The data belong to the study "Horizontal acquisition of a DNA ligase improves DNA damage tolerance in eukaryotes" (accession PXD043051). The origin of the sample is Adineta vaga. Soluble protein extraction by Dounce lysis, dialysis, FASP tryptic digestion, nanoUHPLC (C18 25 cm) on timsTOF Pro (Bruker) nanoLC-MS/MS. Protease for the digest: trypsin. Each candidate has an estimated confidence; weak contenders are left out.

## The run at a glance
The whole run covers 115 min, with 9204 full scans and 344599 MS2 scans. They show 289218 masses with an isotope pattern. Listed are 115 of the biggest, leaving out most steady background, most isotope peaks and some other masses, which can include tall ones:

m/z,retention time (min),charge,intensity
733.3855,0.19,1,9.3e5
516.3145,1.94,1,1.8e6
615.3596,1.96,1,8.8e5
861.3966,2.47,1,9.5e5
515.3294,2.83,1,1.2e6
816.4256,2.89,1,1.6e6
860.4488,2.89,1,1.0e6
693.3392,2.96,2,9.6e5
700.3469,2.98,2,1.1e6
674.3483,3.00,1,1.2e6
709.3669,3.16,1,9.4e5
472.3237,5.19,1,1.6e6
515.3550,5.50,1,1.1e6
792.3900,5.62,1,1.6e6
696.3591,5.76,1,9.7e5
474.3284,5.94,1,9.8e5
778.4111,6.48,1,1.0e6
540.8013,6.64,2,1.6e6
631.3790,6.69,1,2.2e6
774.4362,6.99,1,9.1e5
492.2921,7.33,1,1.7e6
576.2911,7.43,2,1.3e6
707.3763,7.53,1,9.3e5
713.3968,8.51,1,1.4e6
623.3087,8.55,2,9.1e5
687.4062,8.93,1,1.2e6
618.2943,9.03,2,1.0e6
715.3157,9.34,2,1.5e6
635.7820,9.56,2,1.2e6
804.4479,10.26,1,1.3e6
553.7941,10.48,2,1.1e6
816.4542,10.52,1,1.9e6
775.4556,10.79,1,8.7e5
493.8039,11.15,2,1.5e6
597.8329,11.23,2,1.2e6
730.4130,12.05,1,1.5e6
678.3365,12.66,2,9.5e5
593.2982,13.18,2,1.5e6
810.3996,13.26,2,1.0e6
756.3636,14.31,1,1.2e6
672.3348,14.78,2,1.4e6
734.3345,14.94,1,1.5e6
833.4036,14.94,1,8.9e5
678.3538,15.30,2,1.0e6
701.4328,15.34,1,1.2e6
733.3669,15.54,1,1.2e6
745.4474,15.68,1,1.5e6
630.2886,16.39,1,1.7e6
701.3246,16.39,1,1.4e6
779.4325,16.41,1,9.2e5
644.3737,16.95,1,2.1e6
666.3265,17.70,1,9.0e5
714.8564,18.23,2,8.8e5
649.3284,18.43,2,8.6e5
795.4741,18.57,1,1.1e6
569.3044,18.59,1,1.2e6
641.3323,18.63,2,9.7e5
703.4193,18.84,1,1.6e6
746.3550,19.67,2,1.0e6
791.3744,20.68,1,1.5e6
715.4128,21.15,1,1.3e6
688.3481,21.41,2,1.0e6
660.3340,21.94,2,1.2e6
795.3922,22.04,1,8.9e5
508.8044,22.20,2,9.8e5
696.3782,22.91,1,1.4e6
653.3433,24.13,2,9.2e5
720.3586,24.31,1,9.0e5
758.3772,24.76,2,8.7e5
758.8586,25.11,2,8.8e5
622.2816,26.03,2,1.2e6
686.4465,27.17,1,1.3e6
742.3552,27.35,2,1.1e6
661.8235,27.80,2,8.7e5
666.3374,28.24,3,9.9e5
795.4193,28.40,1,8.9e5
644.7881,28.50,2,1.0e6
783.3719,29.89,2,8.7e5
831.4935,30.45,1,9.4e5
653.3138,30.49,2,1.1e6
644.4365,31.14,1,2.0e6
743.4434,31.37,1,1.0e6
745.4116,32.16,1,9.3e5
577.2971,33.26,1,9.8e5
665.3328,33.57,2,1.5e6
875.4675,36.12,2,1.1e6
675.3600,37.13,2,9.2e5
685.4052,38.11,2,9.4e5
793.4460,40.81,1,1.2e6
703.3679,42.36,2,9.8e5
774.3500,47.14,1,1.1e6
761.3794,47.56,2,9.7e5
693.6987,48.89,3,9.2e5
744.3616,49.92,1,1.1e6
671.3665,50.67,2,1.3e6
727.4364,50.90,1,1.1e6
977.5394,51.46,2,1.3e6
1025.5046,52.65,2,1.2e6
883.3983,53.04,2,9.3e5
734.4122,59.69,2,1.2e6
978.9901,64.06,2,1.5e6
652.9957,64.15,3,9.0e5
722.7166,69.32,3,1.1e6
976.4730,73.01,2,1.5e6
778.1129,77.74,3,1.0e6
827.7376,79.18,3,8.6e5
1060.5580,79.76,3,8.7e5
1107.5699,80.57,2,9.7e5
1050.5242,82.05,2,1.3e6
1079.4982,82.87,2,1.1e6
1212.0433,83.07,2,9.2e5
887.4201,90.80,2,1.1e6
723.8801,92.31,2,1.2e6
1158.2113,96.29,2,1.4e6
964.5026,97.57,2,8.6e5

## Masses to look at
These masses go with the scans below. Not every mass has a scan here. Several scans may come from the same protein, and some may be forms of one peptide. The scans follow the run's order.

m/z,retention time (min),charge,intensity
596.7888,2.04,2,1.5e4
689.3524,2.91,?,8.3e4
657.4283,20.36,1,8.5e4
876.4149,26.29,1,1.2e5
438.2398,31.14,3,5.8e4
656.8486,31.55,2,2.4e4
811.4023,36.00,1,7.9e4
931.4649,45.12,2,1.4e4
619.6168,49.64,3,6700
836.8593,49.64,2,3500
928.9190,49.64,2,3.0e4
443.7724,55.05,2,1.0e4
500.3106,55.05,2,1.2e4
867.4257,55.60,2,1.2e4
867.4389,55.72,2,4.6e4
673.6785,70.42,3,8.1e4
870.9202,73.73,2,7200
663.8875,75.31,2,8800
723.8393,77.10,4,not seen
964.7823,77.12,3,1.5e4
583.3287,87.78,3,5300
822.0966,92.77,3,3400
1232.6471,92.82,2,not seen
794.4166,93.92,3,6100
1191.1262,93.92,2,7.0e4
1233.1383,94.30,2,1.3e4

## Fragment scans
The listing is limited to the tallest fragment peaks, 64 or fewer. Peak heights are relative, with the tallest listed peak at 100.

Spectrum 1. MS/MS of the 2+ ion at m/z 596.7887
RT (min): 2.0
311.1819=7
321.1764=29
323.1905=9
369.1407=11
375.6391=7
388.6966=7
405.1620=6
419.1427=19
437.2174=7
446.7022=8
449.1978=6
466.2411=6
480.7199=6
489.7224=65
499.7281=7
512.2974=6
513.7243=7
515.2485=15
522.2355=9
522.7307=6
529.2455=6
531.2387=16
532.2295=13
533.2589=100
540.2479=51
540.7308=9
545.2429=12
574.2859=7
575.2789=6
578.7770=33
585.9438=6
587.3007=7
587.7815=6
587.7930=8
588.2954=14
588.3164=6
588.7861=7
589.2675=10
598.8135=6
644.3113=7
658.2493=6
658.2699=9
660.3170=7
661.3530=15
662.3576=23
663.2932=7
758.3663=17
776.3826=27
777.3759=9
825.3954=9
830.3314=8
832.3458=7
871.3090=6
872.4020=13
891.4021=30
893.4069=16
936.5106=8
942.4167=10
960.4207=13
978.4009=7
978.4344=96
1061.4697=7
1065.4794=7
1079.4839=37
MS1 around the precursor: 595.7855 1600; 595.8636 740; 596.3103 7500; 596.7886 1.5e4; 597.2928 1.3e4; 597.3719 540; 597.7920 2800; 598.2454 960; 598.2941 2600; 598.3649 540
What it could be:
* LTSDDKPN[+0.9840]SSK 0.99
Fragment annotation: 533.2589 [y5+], 978.4344 [y9+], 489.7224 [y9++], 540.2479 [y10++], 1079.4839 [y10+], 891.4021 [y8+], 321.1764 [y3+], 776.3826 [y7+], 419.1427 [internal TSDD], 758.3663 [y7-H2O+], 531.2387 [y10-H2O++], 515.2485 [y5-H2O+], 661.3530 [y6+], 872.4020 [b8+], 532.2295 [b5+], 960.4207 [y9-H2O+], 942.4167 [b9-NH3+], 388.6966 [y7++], 1061.4697 [y10-H2O+], 660.3170 [b6+], 480.7199 [y9-H2O++], 587.7815 [prec-H2O++]

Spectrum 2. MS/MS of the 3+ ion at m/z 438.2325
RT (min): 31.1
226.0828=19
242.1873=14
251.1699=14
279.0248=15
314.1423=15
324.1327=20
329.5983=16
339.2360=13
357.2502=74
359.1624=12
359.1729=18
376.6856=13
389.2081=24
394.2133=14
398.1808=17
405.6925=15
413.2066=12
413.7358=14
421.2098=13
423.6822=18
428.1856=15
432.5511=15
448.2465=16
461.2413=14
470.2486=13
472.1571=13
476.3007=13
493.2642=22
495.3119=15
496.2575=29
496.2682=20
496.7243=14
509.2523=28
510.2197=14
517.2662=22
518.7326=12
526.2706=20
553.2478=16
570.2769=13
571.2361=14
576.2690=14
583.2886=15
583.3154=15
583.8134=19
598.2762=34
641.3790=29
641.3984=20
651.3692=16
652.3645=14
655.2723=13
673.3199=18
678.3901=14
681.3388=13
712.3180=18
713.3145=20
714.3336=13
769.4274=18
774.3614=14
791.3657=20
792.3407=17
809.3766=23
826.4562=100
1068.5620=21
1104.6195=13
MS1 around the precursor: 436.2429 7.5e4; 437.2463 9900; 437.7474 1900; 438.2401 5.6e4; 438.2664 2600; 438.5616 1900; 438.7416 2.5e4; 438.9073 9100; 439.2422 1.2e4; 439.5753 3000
What it could be:
* FPNQGQFHPLK 0.99
Fragment annotation: 826.4562 [y7+], 357.2502 [y3+], 641.3790 [y5+], 389.2081 [y10+++], 1068.5620 [y9+], 526.2706 [y9-NH3++], 583.8134 [y10++ iso1], 769.4274 [y6+], 359.1729 [b3+], 583.3154 [y10++], 432.5511 [prec-NH3+++], 242.1873 [y2-H2O+], 413.7358 [y7++], 476.3007 [y4-H2O+], 518.7326 [b9-NH3++]

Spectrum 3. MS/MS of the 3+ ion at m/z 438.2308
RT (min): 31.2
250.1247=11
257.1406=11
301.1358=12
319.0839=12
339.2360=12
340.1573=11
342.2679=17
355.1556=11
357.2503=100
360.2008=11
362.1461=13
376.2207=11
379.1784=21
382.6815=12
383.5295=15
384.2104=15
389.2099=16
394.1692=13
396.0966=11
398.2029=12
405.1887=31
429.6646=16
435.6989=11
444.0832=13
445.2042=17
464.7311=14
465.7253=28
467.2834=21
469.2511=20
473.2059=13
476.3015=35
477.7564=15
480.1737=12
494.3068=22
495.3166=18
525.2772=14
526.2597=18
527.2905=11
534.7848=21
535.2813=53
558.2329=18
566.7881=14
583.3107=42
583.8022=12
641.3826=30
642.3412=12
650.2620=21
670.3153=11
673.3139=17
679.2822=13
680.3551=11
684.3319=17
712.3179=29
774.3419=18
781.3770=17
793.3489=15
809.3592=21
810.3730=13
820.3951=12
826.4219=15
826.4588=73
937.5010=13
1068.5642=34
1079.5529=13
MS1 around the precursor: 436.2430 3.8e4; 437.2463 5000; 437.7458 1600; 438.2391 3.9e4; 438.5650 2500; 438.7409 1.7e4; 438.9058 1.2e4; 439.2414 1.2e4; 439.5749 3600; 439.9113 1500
Same precursor as scan 2 and at about the same time. Recurring here: scan 2's y3+, y5+, y7+, y9+, y10++ and y10+++.
What it could be:
* FPNQGQFHPLK 0.99
Fragment annotation: 357.2503 [y3+], 826.4588 [y7+], 583.3107 [y10++], 476.3015 [y4-H2O+], 1068.5642 [y9+], 641.3826 [y5+], 494.3068 [y4+], 534.7848 [y9++], 469.2511 [y8-NH3++], 389.2099 [y10+++], 477.7564 [y8++], 937.5010 [y8-NH3+], 583.8022 [b10++]

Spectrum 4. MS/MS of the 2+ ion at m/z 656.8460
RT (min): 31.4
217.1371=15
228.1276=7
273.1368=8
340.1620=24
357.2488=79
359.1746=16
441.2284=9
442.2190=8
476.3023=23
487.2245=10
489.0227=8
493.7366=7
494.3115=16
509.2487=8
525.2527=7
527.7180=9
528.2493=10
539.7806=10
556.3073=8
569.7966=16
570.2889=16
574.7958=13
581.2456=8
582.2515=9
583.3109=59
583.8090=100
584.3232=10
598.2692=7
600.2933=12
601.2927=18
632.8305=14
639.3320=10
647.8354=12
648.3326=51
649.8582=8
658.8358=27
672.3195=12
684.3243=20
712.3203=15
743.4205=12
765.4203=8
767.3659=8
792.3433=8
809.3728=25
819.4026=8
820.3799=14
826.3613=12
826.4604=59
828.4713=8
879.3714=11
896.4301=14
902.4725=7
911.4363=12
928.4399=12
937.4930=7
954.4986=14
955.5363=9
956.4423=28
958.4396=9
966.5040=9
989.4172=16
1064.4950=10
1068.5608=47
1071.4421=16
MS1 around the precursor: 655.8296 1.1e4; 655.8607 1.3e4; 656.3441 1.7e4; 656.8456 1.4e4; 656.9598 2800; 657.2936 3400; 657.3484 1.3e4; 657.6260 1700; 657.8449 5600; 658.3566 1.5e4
The same neutral mass as scan 2, in a different charge state and at about the same time. Shared peaks include scan 2's b3+, y3+, y7+, y9+ and y10++.
What it could be:
* FPNQGQFHPLK 0.99
Fragment annotation: 357.2488 [y3+], 583.3109 [y10++], 826.4604 [y7+], 648.3326 [prec-NH3++], 1068.5608 [y9+], 956.4423 [b8+], 340.1620 [internal PNQ], 476.3023 [y4-H2O+], 494.3115 [y4+], 359.1746 [b3+], 217.1371 [a2+], 954.4986 [y8+], 574.7958 [b10-H2O++], 672.3195 [b6+], 647.8354 [prec-H2O++], 928.4399 [a8+], 487.2245 [b4+], 937.4930 [y8-NH3+]

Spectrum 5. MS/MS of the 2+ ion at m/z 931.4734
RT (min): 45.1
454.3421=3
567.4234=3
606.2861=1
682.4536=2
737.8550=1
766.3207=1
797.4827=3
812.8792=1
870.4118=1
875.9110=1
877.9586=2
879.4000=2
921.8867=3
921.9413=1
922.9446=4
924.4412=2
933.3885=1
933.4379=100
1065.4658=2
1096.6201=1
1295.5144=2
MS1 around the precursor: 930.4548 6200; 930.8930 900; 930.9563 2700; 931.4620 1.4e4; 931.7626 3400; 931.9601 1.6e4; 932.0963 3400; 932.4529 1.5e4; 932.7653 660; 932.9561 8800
What it could be: unassigned

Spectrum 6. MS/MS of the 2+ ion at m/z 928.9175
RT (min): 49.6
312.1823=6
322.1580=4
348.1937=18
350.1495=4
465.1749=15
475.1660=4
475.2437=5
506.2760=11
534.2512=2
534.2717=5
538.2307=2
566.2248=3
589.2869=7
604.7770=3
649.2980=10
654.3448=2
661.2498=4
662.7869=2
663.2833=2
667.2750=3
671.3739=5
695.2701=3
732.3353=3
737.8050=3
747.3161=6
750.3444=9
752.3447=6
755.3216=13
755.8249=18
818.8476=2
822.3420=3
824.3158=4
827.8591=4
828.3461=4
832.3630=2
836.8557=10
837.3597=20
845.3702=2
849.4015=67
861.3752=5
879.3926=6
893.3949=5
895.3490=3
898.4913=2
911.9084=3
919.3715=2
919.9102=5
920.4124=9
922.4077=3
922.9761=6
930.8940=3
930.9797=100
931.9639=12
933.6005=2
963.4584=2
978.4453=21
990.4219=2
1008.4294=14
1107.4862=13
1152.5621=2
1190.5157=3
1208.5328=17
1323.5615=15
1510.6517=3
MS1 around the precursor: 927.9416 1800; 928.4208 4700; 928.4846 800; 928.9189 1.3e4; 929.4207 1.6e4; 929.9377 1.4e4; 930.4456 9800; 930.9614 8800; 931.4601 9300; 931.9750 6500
What it could be:
* ALYWDTEEPYNYHR 0.99
Fragment annotation: 849.4015 [y6+], 978.4453 [y7+], 348.1937 [b3+], 755.8249 [y11++ iso1], 1208.5328 [y9+], 465.1749 [internal YWD], 1323.5615 [y10+], 1008.4294 [b8+], 1107.4862 [y8+], 755.3216 [y11++], 506.2760 [a4+], 649.2980 [b5+], 836.8557 [y12++], 920.4124 [prec-NH3++], 750.3444 [b6+], 589.2869 [y4+], 752.3447 [y5+], 312.1823 [y2+], 879.3926 [b7+], 919.9102 [prec-H2O++], 534.2717 [b4+], 475.2437 [y3+], 893.3949 [y13++], 861.3752 [b7-H2O+], 828.3461 [y12-NH3++], 322.1580 [internal YW-CO], 827.8591 [y12-H2O++], 475.1660 [internal DTEE], 350.1495 [internal YW], 604.7770 [y9++], 732.3353 [b6-H2O+], 566.2248 [internal YWDT], 1190.5157 [y9-H2O+], 990.4219 [b8-H2O+], 538.2307 [internal PYNY], 832.3630 [y6-NH3+]

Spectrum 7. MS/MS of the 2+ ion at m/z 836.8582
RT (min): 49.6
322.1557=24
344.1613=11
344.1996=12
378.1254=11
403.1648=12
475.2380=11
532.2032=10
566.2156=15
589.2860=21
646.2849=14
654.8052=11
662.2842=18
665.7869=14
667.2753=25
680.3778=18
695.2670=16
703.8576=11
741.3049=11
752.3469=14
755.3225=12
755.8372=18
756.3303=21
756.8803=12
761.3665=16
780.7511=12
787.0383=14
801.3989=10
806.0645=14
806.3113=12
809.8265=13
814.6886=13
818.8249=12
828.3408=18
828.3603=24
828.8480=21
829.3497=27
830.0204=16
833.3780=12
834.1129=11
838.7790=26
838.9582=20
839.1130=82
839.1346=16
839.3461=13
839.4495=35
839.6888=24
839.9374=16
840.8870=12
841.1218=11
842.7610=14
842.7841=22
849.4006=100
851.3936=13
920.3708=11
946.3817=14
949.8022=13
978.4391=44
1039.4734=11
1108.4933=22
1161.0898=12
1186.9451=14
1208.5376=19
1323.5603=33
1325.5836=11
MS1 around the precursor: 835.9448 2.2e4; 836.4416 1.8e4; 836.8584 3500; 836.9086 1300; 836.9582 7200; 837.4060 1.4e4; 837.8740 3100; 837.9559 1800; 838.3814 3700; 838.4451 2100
Relative to scan 6, this peptide measures about 184.12 Da lighter. The two peak together, so the shorter may have broken off the longer in the ion source. Shared peaks include scan 6's y3+, y4+, y5+, y6+, y7+, y9+, y10+ and y11++. Moved by the same mass: that scan's b7+ to 695.2670 (b5+ here).
What it could be:
* YWDTEEPYNYHR 0.99
Fragment annotation: 849.4006 [y6+], 978.4391 [y7+], 1323.5603 [y10+], 829.3497 [prec-NH3++ iso2], 667.2753 [a5+], 322.1557 [a2+], 828.8480 [prec-NH3++ iso1], 589.2860 [y4+], 1208.5376 [y9+], 662.2842 [y10++], 828.3408 [prec-NH3++], 695.2670 [b5+], 752.3469 [y5+], 755.3225 [y11++], 475.2380 [y3+], 532.2032 [internal WDTE]

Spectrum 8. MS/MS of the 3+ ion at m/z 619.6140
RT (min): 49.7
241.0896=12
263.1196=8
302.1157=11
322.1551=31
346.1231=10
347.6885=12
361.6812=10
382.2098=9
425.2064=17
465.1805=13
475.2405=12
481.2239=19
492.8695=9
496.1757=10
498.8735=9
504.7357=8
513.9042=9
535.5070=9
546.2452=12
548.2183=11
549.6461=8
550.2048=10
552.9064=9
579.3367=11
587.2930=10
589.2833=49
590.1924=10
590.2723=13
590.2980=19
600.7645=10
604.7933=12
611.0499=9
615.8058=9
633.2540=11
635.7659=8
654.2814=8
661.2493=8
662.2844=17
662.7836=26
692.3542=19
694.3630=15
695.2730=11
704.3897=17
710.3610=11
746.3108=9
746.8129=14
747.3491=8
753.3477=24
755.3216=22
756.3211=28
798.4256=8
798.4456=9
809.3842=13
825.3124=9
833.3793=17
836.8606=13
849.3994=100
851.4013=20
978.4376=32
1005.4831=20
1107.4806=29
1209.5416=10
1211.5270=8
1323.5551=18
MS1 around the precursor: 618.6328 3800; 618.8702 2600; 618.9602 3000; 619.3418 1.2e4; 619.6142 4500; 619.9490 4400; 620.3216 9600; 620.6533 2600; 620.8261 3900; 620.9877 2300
The same neutral mass as scan 6, in a different charge state and at about the same time. Shared peaks include scan 6's y3+, y4+, y6+, y7+, y8+, y10+, y11++ and y12++.
What it could be:
* ALYWDTEEPYNYHR 0.99
Fragment annotation: 849.3994 [y6+], 589.2833 [y4+], 978.4376 [y7+], 1107.4806 [y8+], 662.7836 [y10++ iso1], 755.3216 [y11++], 1323.5551 [y10+], 425.2064 [y6++], 662.2844 [y10++], 746.8129 [y11-NH3++], 836.8606 [y12++], 475.2405 [y3+], 346.1231 [internal DTE], 746.3108 [y11-H2O++]

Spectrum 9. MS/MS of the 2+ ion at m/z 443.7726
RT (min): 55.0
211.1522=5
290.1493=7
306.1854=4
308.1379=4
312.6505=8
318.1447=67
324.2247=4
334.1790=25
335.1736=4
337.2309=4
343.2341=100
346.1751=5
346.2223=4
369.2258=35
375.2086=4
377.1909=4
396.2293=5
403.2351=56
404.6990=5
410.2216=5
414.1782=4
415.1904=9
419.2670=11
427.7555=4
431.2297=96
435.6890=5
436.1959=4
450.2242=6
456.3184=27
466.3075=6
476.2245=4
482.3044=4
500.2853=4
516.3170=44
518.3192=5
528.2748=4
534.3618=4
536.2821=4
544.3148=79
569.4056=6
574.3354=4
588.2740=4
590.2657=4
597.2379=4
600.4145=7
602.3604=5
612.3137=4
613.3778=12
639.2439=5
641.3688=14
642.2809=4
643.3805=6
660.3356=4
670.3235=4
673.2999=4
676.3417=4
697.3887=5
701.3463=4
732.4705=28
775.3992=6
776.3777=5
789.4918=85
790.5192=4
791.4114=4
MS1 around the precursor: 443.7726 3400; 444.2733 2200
What it could be:
* PGYLIPVK 0.99
Fragment annotation: 343.2341 [y3+], 431.2297 [b4+], 789.4918 [y7+], 544.3148 [b5+], 318.1447 [b3+], 403.2351 [a4+], 516.3170 [a5+], 732.4705 [y6+], 456.3184 [y4+], 334.1790 [internal GYL], 641.3688 [b6+], 290.1493 [a3+], 569.4056 [y5+]

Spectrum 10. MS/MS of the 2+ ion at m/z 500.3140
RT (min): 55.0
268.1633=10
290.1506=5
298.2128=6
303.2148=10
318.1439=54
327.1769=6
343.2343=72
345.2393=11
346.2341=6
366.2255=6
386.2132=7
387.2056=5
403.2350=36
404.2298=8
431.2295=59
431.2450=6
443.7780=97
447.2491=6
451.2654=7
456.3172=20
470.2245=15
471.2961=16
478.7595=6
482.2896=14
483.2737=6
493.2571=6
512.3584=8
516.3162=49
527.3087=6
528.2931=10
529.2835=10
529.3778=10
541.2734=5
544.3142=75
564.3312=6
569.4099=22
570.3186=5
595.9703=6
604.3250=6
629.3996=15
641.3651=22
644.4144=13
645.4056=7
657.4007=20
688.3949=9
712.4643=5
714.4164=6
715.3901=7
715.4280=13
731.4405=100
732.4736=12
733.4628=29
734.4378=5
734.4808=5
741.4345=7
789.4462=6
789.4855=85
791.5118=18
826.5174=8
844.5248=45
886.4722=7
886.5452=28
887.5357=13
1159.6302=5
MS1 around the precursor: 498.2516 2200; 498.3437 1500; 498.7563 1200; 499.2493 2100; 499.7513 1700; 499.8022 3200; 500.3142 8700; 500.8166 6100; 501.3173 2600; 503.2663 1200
Against scan 9, the neutral mass is about 113.08 Da heavier. The two peak together, so the shorter may have broken off the longer in the ion source. The peaks in common include that scan's y3+, y4+, y5+, y6+ and y7+. Shifted by that mass: scan 9's b3+ to 431.2295 (b4+ here), b4+ to 544.3142 (b5+ here), b5+ to 657.4007 (b6+ here).
What it could be:
* LPGYLIPVK 0.99
Fragment annotation: 443.7780 [y8++], 789.4855 [y7+], 544.3142 [b5+], 343.2343 [y3+], 431.2295 [b4+], 318.1439 [internal PGY], 516.3162 [a5+], 403.2350 [a4+], 886.5452 [y8+], 569.4099 [y5+], 641.3651 [internal PGYLIP], 657.4007 [b6+], 456.3172 [y4+], 629.3996 [a6+], 715.4280 [y6-NH3+], 732.4736 [y6+], 268.1633 [b3+]

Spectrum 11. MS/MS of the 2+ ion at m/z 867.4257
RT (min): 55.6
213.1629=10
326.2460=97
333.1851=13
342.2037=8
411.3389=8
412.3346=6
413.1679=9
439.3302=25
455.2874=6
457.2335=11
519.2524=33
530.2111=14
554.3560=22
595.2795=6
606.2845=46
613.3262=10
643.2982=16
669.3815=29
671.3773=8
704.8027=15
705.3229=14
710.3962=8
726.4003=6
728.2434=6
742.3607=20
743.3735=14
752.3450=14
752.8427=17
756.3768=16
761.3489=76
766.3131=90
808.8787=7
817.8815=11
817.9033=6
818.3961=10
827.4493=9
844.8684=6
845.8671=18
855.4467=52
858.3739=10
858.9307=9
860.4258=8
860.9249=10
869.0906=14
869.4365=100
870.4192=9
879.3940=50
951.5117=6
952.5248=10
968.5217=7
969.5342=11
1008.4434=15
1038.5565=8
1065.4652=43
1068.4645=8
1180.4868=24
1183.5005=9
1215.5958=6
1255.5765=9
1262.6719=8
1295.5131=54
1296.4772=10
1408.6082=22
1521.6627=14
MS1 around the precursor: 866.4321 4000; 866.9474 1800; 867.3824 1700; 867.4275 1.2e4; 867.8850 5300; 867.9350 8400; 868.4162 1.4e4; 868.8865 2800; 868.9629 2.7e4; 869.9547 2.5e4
What it could be: none found

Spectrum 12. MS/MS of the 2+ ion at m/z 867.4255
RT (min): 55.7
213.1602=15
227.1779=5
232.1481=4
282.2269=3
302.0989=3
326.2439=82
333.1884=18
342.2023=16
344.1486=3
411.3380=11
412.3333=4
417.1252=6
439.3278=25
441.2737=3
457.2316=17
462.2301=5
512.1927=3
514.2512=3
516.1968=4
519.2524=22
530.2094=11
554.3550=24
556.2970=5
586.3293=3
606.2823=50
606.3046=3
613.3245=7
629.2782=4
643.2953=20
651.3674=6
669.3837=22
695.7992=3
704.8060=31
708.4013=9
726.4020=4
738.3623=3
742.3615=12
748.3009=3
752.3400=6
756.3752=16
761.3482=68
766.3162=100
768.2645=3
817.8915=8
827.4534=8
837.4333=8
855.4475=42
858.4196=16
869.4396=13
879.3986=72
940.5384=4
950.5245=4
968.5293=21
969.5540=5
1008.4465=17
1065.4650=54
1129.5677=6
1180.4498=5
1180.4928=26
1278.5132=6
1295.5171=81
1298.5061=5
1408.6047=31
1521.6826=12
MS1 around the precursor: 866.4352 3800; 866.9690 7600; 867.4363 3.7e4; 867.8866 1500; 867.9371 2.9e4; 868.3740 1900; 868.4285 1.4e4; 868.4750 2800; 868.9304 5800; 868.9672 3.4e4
What it could be: unassigned

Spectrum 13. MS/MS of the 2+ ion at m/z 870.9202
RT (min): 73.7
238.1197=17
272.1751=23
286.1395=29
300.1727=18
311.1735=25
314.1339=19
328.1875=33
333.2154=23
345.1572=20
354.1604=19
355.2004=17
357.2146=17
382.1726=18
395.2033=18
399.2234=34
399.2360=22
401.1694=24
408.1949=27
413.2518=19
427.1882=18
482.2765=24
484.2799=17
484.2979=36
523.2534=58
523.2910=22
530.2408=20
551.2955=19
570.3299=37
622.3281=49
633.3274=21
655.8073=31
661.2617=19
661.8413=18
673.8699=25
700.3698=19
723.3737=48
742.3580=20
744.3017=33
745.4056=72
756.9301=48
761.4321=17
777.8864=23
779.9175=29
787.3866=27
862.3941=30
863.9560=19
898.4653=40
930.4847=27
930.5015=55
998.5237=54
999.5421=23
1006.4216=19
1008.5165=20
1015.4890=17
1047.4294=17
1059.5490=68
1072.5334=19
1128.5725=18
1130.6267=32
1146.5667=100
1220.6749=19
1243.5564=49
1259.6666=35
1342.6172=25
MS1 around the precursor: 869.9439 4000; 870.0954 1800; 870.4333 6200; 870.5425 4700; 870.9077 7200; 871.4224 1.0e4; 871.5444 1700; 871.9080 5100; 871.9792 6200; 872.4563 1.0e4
What it could be:
* IVDAVDDDLYVDFGGK 0.90
Fragment annotation: 523.2534 [y5+], 622.3281 [y6+], 1243.5564 [y11+], 898.4653 [y8+], 399.2234 [b4+], 328.1875 [b3+], 862.3941 [prec-NH3++], 1342.6172 [y12+]

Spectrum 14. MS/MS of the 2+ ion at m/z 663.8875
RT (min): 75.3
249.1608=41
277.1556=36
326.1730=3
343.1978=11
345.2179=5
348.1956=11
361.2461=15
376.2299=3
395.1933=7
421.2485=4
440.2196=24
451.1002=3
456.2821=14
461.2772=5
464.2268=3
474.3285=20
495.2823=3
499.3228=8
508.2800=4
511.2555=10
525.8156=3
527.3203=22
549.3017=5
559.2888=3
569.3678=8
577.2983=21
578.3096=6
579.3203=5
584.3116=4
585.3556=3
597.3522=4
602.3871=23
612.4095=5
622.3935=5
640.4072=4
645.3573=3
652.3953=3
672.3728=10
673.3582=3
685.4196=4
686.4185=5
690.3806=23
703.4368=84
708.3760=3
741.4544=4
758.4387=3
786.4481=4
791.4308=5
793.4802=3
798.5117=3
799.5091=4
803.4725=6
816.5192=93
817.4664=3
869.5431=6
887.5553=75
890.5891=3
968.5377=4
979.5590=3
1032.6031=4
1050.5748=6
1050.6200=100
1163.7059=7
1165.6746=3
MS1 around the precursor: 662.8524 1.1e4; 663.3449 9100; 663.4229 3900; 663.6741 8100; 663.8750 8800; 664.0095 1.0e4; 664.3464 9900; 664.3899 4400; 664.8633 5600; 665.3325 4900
What it could be:
* YLYALTQILTK 0.99
Fragment annotation: 1050.6200 [y9+], 816.5192 [y7+], 703.4368 [y6+], 887.5553 [y8+], 249.1608 [a2+], 277.1556 [b2+], 440.2196 [b3+], 602.3871 [y5+], 474.3285 [y4+], 361.2461 [y3+], 456.2821 [internal LTQI], 343.1978 [internal LTQ], 511.2555 [b4+], 1163.7059 [y10+], 869.5431 [y8-H2O+], 461.2772 [internal LYAL], 1032.6031 [y9-H2O+], 685.4196 [y6-H2O+], 585.3556 [y5-NH3+], 798.5117 [y7-H2O+], 525.8156 [y9++]

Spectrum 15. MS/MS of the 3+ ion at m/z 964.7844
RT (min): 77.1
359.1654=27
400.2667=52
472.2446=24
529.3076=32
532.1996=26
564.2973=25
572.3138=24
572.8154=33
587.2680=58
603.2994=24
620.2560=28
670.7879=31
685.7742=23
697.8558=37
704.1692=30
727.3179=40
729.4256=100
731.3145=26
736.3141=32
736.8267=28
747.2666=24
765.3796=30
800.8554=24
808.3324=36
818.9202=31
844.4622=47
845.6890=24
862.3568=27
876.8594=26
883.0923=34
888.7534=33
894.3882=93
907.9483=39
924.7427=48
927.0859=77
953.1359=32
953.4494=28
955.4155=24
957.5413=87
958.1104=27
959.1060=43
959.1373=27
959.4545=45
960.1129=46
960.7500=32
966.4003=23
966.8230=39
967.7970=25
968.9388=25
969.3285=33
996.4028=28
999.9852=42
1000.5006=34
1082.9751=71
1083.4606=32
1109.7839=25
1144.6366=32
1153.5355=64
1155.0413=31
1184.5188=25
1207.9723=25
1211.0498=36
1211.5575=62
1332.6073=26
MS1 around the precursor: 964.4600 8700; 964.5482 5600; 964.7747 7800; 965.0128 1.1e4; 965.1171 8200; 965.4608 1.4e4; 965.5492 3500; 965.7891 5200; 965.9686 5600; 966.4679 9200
What it could be:
* IDDKDGSYSSGC[+57.0215]TLSYWLDSVE[+14.0157]RPK 0.25
* IDDKDGSYSSGC[+57.0215]TLSYWLDSVER[+14.0157]PK 0.10
* none of these 0.65
The peaks do not settle the modification site.
Fragment annotation (best match): 729.4256 [y6+], 894.3882 [b8+], 957.5413 [y8+], 927.0859 [y24+++], 1153.5355 [y20++], 1211.5575 [y21++ iso1], 587.2680 [b5+], 400.2667 [y3+], 844.4622 [y7+], 959.1060 [prec-NH3+++], 999.9852 [y17++], 1211.0498 [y21++], 888.7534 [y23+++], 572.8154 [y9++ iso1], 731.3145 [b7+], 1332.6073 [y23++], 472.2446 [b4+], 572.3138 [y9++]

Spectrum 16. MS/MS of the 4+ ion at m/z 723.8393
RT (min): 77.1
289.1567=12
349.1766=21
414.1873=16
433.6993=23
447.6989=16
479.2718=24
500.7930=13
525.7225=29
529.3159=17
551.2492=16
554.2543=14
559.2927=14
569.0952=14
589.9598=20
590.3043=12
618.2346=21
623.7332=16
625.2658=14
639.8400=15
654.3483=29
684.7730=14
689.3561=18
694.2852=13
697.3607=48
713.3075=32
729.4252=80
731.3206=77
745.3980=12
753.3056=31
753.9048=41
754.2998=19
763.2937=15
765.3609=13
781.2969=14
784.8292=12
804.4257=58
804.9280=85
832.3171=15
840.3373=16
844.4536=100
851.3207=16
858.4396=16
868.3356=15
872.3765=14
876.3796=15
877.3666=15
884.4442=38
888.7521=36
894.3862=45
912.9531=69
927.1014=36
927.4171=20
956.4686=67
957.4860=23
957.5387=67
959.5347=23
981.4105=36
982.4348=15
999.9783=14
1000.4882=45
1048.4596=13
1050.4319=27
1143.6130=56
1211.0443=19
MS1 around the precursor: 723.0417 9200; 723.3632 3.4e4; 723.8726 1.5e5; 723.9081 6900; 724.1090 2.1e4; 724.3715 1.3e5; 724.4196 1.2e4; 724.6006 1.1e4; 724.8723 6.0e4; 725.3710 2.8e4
What it could be:
* IDDKDGSYSSGC[+57.0215]TLSYWLDSVE[+14.0157]RPK 0.45
* IDDKDGSYSSGC[+57.0215]TLSYWLDSVER[+14.0157]PK 0.35
* none of these 0.20
The peaks do not settle the modification site.
Fragment annotation (best match): 844.4536 [y7+], 804.9280 [y13++ iso1], 729.4252 [y6+], 731.3206 [b7+], 912.9531 [y15++], 957.5387 [y8+], 956.4686 [y16++], 804.4257 [y13++], 1143.6130 [y9+], 697.3607 [y11++], 894.3862 [b8+], 753.9048 [y12++], 884.4442 [y14++], 981.4105 [b9+], 888.7521 [y23+++], 927.1014 [y24+++], 713.3075 [b7-H2O+], 525.7225 [b10-H2O++], 1050.4319 [b10-H2O+], 479.2718 [y8++], 589.9598 [y14+++], 1211.0443 [y21++], 447.6989 [b8++], 877.3666 [b8-NH3+], 876.3796 [b8-H2O+], 684.7730 [b13-H2O++], 999.9783 [y17++], 784.8292 [b15-H2O++], 745.3980 [y12-NH3++]

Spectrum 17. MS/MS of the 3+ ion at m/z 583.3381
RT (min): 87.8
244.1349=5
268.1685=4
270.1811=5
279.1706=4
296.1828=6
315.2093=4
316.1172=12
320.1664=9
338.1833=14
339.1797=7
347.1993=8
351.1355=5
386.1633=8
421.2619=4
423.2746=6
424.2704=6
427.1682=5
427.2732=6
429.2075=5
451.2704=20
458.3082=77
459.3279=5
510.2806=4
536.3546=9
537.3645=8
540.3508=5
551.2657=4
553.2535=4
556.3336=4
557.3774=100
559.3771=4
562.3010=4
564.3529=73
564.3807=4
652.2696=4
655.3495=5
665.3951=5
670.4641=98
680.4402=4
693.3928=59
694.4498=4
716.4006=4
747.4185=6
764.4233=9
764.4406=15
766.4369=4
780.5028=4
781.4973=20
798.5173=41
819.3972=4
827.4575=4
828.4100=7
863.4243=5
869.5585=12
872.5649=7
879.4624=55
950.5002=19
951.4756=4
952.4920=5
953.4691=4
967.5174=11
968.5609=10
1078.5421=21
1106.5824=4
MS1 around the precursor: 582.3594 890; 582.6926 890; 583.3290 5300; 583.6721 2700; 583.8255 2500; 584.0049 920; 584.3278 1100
What it could be:
* HISLLEADAQLVGLLR 0.99
Fragment annotation: 557.3774 [y5+], 670.4641 [y6+], 458.3082 [y4+], 564.3529 [b5+], 693.3928 [b6+], 879.4624 [b8+], 798.5173 [y7+], 1078.5421 [b10+], 451.2704 [b4+], 781.4973 [y7-NH3+], 950.5002 [b9+], 338.1833 [b3+], 316.1172 [internal EAD], 869.5585 [y8+], 536.3546 [a5+], 764.4233 [b7+], 320.1664 [b3-H2O+], 347.1993 [b6++], 423.2746 [a4+], 665.3951 [a6+], 540.3508 [y5-NH3+], 270.1811 [internal LVG]

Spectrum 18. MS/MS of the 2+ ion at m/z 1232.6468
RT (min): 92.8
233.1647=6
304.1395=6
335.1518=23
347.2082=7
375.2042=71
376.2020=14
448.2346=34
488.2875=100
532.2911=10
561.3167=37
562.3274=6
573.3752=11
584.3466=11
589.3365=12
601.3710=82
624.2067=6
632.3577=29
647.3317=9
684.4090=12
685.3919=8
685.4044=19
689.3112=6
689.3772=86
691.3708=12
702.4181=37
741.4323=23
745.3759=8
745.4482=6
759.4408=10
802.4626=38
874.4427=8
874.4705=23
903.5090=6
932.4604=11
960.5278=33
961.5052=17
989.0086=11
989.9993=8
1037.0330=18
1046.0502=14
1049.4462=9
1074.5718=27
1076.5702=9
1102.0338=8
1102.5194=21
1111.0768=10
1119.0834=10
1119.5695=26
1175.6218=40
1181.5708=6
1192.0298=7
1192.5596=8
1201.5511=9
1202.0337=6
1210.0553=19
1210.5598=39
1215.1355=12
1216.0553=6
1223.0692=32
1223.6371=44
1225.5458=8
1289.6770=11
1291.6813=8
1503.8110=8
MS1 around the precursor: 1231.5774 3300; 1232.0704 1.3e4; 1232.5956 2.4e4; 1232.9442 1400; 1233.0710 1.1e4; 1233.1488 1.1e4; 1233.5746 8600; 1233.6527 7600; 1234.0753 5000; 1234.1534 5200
What it could be:
* NIFIITGDSGTGITNGTIGALLC[+57.0215]R 0.99
Fragment annotation: 488.2875 [b4+], 689.3772 [y6+], 601.3710 [b5+], 375.2042 [b3+], 1223.6371 [prec-H2O++], 1175.6218 [y11+], 802.4626 [y7+], 702.4181 [b6+], 561.3167 [y4+], 448.2346 [y3+], 960.5278 [y9+], 632.3577 [y5+], 1074.5718 [y10+], 1119.5695 [b11+], 335.1518 [y2+], 741.4323 [b7-H2O+], 874.4705 [b8+], 1037.0330 [y21-NH3++], 961.5052 [b9+], 684.4090 [b6-H2O+], 989.0086 [y20++], 573.3752 [a5+], 584.3466 [b5-NH3+], 1289.6770 [b13+], 932.4604 [y19++], 759.4408 [b7+], 1119.0834 [y22++], 1503.8110 [y15+], 685.3919 [b6-NH3+], 347.2082 [a3+], 903.5090 [y8+]

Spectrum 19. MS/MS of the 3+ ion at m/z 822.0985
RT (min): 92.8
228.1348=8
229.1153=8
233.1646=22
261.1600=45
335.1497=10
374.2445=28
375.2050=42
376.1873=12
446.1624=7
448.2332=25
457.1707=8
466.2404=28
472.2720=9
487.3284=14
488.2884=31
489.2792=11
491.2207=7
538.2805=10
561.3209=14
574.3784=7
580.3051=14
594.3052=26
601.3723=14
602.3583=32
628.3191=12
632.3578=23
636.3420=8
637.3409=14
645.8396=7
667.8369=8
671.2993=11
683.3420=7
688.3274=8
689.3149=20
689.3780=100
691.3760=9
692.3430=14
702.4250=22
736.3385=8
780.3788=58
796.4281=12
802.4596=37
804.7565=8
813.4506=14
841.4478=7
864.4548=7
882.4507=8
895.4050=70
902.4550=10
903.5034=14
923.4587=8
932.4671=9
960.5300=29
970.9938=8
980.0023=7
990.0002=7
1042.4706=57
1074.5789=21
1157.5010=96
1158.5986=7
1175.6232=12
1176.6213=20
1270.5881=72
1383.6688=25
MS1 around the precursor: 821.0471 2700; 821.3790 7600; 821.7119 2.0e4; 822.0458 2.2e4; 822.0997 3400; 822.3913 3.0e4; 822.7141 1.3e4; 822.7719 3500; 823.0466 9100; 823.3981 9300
Same neutral mass as scan 18, in a different charge state and at about the same time. Shared peaks include scan 18's y5+, y6+, y7+, y8+, y9+, y10+, y11+ and y19++.
What it could be:
* NIFIITGDSGTGITNGTIGALLC[+57.0215]R 0.99
Fragment annotation: 689.3780 [y6+], 375.2050 [b3+], 802.4596 [y7+], 488.2884 [b4+], 960.5300 [y9+], 448.2332 [y3+], 632.3578 [y5+], 702.4250 [b6+], 1074.5789 [y10+], 561.3209 [y4+], 903.5034 [y8+], 601.3723 [b5+], 1175.6232 [y11+], 335.1497 [y2+], 932.4671 [y19++], 636.3420 [y12-NH3++], 228.1348 [b2+], 923.4587 [y19-H2O++], 1158.5986 [b12-H2O+], 980.0023 [y20-H2O++]
Looks chimeric with: FLIIDFDWQQYR, 2+, precursor 822.42. Ions: 261.1600 [b2+], 374.2445 [b3+], 466.2404 [y3+], 487.3284 [b4+], 594.3052 [y4+], 602.3583 [b5+], 780.3788 [y5+], 864.4548 [b7+], 895.4050 [y6+], 1042.4706 [y7+], 1157.5010 [y8+], 1270.5881 [y9+], 1383.6688 [y10+]

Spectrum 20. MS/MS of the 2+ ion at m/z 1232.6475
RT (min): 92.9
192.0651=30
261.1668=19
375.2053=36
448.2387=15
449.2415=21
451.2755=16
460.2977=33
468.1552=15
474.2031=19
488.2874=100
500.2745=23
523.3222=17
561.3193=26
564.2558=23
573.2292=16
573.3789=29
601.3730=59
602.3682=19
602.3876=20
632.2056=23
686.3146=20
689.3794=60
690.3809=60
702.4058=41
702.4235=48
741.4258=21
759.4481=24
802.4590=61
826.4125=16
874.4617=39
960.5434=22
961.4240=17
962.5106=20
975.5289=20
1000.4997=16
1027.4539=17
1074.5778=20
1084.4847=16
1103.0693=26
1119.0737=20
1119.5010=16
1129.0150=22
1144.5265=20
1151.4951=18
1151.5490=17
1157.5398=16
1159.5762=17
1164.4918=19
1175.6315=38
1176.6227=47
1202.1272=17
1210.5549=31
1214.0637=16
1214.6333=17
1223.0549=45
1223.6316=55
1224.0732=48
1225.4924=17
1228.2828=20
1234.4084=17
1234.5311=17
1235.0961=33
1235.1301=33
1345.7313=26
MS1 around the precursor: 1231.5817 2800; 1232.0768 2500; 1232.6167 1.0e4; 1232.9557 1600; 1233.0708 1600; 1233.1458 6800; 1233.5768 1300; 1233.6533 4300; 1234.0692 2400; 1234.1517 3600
The same precursor as scan 18 and at about the same time. The peaks in common include scan 18's y3+, y4+, y6+, y7+, y9+, y10+, y11+ and y22++.
What it could be:
* NIFIITGDSGTGITNGTIGALLC[+57.0215]R 0.99
Fragment annotation: 488.2874 [b4+], 802.4590 [y7+], 689.3794 [y6+], 601.3730 [b5+], 1223.6316 [prec-H2O++], 702.4235 [b6+], 874.4617 [b8+], 1175.6315 [y11+], 375.2053 [b3+], 573.3789 [a5+], 561.3193 [y4+], 1345.7313 [y13+], 759.4481 [b7+], 960.5434 [y9+], 741.4258 [b7-H2O+], 1074.5778 [y10+], 1119.0737 [y22++], 1159.5762 [b12-NH3+], 1000.4997 [b10-H2O+], 448.2387 [y3+]

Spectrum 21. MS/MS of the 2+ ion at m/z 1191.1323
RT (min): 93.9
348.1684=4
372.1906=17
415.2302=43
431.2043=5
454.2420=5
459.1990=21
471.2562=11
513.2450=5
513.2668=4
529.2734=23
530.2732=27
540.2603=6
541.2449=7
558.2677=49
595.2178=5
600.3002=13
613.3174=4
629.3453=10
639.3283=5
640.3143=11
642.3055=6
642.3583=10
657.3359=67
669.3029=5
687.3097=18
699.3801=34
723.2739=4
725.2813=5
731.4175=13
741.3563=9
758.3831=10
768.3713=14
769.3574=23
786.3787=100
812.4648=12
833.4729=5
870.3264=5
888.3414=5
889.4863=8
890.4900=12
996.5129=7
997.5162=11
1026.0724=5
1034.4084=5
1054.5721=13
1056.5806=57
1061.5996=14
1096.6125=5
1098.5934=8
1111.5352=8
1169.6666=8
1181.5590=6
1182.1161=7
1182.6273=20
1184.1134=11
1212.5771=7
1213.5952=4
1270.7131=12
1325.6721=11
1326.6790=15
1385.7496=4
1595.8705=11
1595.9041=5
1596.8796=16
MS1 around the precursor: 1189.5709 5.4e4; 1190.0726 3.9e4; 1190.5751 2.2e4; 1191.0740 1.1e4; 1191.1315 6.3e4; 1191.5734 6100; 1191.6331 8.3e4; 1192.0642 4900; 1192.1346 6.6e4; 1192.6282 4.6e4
What it could be:
* WSGQVVEPIDTLPFLGLNPGNK 0.65
* WSGQVVEPLDTLPFLGLNPGNK 0.30
Mass alone cannot separate the I and L versions.
Fragment annotation (best match): 786.3787 [b7+], 657.3359 [b6+], 1056.5806 [y10+], 558.2677 [b5+], 415.2302 [y4+], 699.3801 [y7+], 530.2732 [a5+], 769.3574 [b7-NH3+], 529.2734 [y5+], 459.1990 [b4+], 1182.6273 [prec-NH3++], 372.1906 [internal SGQV], 1596.8796 [y15+ iso1], 1326.6790 [b12+ iso1], 768.3713 [b7-H2O+], 1054.5721 [y20++], 812.4648 [y8+], 1270.7131 [y12+], 1595.8705 [y15+], 1325.6721 [b12+], 640.3143 [b6-NH3+], 629.3453 [a6+], 642.3583 [y6+], 758.3831 [a7+], 1111.5352 [b10+], 1169.6666 [y11+], 541.2449 [b5-NH3+], 1182.1161 [prec-H2O++], 1212.5771 [b11+], 996.5129 [b9+], 540.2603 [b5-H2O+], 1026.0724 [y19++], 639.3283 [b6-H2O+], 431.2043 [a4+], 1385.7496 [y13+]

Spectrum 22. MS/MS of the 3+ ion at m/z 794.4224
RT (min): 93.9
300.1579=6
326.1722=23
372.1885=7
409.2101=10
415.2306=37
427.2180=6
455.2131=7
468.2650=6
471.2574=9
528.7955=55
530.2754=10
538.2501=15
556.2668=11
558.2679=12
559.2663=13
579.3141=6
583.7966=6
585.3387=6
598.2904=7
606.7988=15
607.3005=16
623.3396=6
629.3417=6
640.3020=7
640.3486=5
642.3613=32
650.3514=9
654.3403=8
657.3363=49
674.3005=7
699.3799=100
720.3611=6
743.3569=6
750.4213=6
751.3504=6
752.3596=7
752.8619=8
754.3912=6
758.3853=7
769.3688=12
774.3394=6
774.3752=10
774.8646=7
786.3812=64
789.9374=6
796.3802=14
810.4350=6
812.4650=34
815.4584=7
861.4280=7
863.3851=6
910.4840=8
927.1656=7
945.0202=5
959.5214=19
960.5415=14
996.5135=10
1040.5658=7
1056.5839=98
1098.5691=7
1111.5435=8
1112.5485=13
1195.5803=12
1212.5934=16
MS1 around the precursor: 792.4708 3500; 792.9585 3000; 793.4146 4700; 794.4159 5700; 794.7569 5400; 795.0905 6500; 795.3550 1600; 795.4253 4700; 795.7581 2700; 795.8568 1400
What it could be:
* WSGQVVEPIDTLPFLGLNPGNK 0.65
* WSGQVVEPLDTLPFLGLNPGNK 0.30
Mass alone cannot separate the I and L versions.
Fragment annotation (best match): 699.3799 [y7+], 1056.5839 [y10+], 786.3812 [b7+], 528.7955 [y10++], 657.3363 [b6+], 415.2306 [y4+], 812.4650 [y8+], 642.3613 [y6+], 326.1722 [internal VEP], 1212.5934 [b11+], 558.2679 [b5+], 530.2754 [a5+], 996.5135 [b9+], 1111.5435 [b10+], 372.1885 [internal SGQV], 455.2131 [internal EPID], 758.3853 [a7+], 585.3387 [y11++], 427.2180 [internal PIDT], 789.9374 [y15-NH3++], 629.3417 [a6+]

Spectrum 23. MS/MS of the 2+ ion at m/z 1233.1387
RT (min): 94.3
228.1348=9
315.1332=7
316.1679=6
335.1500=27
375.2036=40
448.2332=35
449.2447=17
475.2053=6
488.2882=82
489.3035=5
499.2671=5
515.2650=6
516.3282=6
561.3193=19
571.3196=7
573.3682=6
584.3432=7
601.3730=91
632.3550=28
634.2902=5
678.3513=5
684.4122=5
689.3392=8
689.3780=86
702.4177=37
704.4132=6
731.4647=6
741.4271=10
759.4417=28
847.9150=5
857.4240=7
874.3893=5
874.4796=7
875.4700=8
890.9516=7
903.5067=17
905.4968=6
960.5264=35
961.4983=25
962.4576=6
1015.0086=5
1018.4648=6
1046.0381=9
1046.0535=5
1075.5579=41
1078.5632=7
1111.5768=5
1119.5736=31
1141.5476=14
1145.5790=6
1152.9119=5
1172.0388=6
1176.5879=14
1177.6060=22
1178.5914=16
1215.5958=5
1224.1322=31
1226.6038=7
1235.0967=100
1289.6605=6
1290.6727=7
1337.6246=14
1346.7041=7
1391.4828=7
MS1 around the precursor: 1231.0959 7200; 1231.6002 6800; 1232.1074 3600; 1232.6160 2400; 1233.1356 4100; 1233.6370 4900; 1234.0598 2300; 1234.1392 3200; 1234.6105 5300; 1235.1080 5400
Against scan 20, this peptide measures about 0.98 Da heavier. The peaks in common include scan 20's b5+, b6+, b7+, b8+, y3+, y4+, y6+ and y9+. Moved by the same mass: scan 20's y10+ to 1075.5579, y13+ to 1346.7041.
What it could be:
* NIFIITGDSGTGITN[+0.9840]GTIGALLC[+57.0215]R 0.99
Fragment annotation: 601.3730 [b5+], 689.3780 [y6+], 488.2882 [b4+], 1075.5579 [y10+], 375.2036 [b3+], 702.4177 [b6+], 960.5264 [y9+], 448.2332 [y3+], 1224.1322 [prec-H2O++], 1119.5736 [b11+], 759.4417 [b7+], 632.3550 [y5+], 335.1500 [y2+], 961.4983 [b9+], 561.3193 [y4+], 903.5067 [y8+], 1176.5879 [b12+], 741.4271 [b7-H2O+], 1046.0381 [y21++], 228.1348 [b2+], 1346.7041 [y13+], 584.3432 [b5-NH3+], 874.4796 [b8+], 1290.6727 [b13+ iso1], 1289.6605 [b13+], 684.4122 [b6-H2O+]

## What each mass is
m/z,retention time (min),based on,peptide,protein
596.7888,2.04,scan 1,LTSDDKPN[+0.9840]SSK,Rieske domain-containing protein (A0A813Z5B1)
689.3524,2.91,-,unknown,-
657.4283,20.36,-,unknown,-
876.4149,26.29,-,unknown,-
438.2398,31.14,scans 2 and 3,FPNQGQFHPLK,a variant or close relative of Rieske domain-containing protein (A0A813Z5B1)
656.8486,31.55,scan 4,FPNQGQFHPLK,a variant or close relative of Rieske domain-containing protein (A0A813Z5B1)
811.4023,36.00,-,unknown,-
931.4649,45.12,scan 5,unknown,-
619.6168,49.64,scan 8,ALYWDTEEPYNYHR,Rieske domain-containing protein (A0A813Z5B1)
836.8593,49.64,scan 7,YWDTEEPYNYHR,Rieske domain-containing protein (A0A813Z5B1)
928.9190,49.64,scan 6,ALYWDTEEPYNYHR,Rieske domain-containing protein (A0A813Z5B1)
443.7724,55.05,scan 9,PGYLIPVK,Rieske domain-containing protein (A0A813Z5B1)
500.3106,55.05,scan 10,LPGYLIPVK,Rieske domain-containing protein (A0A813Z5B1)
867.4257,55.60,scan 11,unknown,-
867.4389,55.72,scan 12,unknown,-
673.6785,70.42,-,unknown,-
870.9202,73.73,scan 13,IVDAVDDDLYVDFGGK,Uncharacterized protein (A0A814R4S5)
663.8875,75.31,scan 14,YLYALTQILTK,Rieske domain-containing protein (A0A813Z5B1)
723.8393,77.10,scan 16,IDDKDGSYSSGC[+57.0215]TLSYWLDSVE[+14.0157]RPK (only a guess),"Rieske domain-containing protein (A0A813Z5B1), if the peptide is right"
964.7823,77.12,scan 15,IDDKDGSYSSGC[+57.0215]TLSYWLDSVE[+14.0157]RPK (only a guess),"Rieske domain-containing protein (A0A813Z5B1), if the peptide is right"
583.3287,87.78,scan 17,HISLLEADAQLVGLLR,Uncharacterized protein (A0A814R4S5)
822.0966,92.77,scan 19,NIFIITGDSGTGITNGTIGALLC[+57.0215]R,Rieske domain-containing protein (A0A813Z5B1)
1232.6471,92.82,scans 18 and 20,NIFIITGDSGTGITNGTIGALLC[+57.0215]R,Rieske domain-containing protein (A0A813Z5B1)
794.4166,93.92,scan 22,WSGQVVEPIDTLPFLGLNPGNK (I or L uncertain),Rieske domain-containing protein (A0A813Z5B1)
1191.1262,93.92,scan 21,WSGQVVEPIDTLPFLGLNPGNK (I or L uncertain),Rieske domain-containing protein (A0A813Z5B1)
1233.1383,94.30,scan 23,NIFIITGDSGTGITN[+0.9840]GTIGALLC[+57.0215]R,Rieske domain-containing protein (A0A813Z5B1)

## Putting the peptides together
- Scans 1, 2, 3, 4, 6, 7, 8, 9, 10, 14, 18, 19, 20, 21, 22 and 23: 9 peptides of Rieske domain-containing protein (EDS130_LOCUS9393, A0A813Z5B1, Adineta ricciae) or of its close relatives. Scans 15 and 16 may belong here too.
- Scans 13 and 17: 2 peptides of Uncharacterized protein (EDS130_LOCUS21477, A0A814R4S5, Adineta ricciae). These scans cover residues 83-98 and 139-154 of its 187 residues.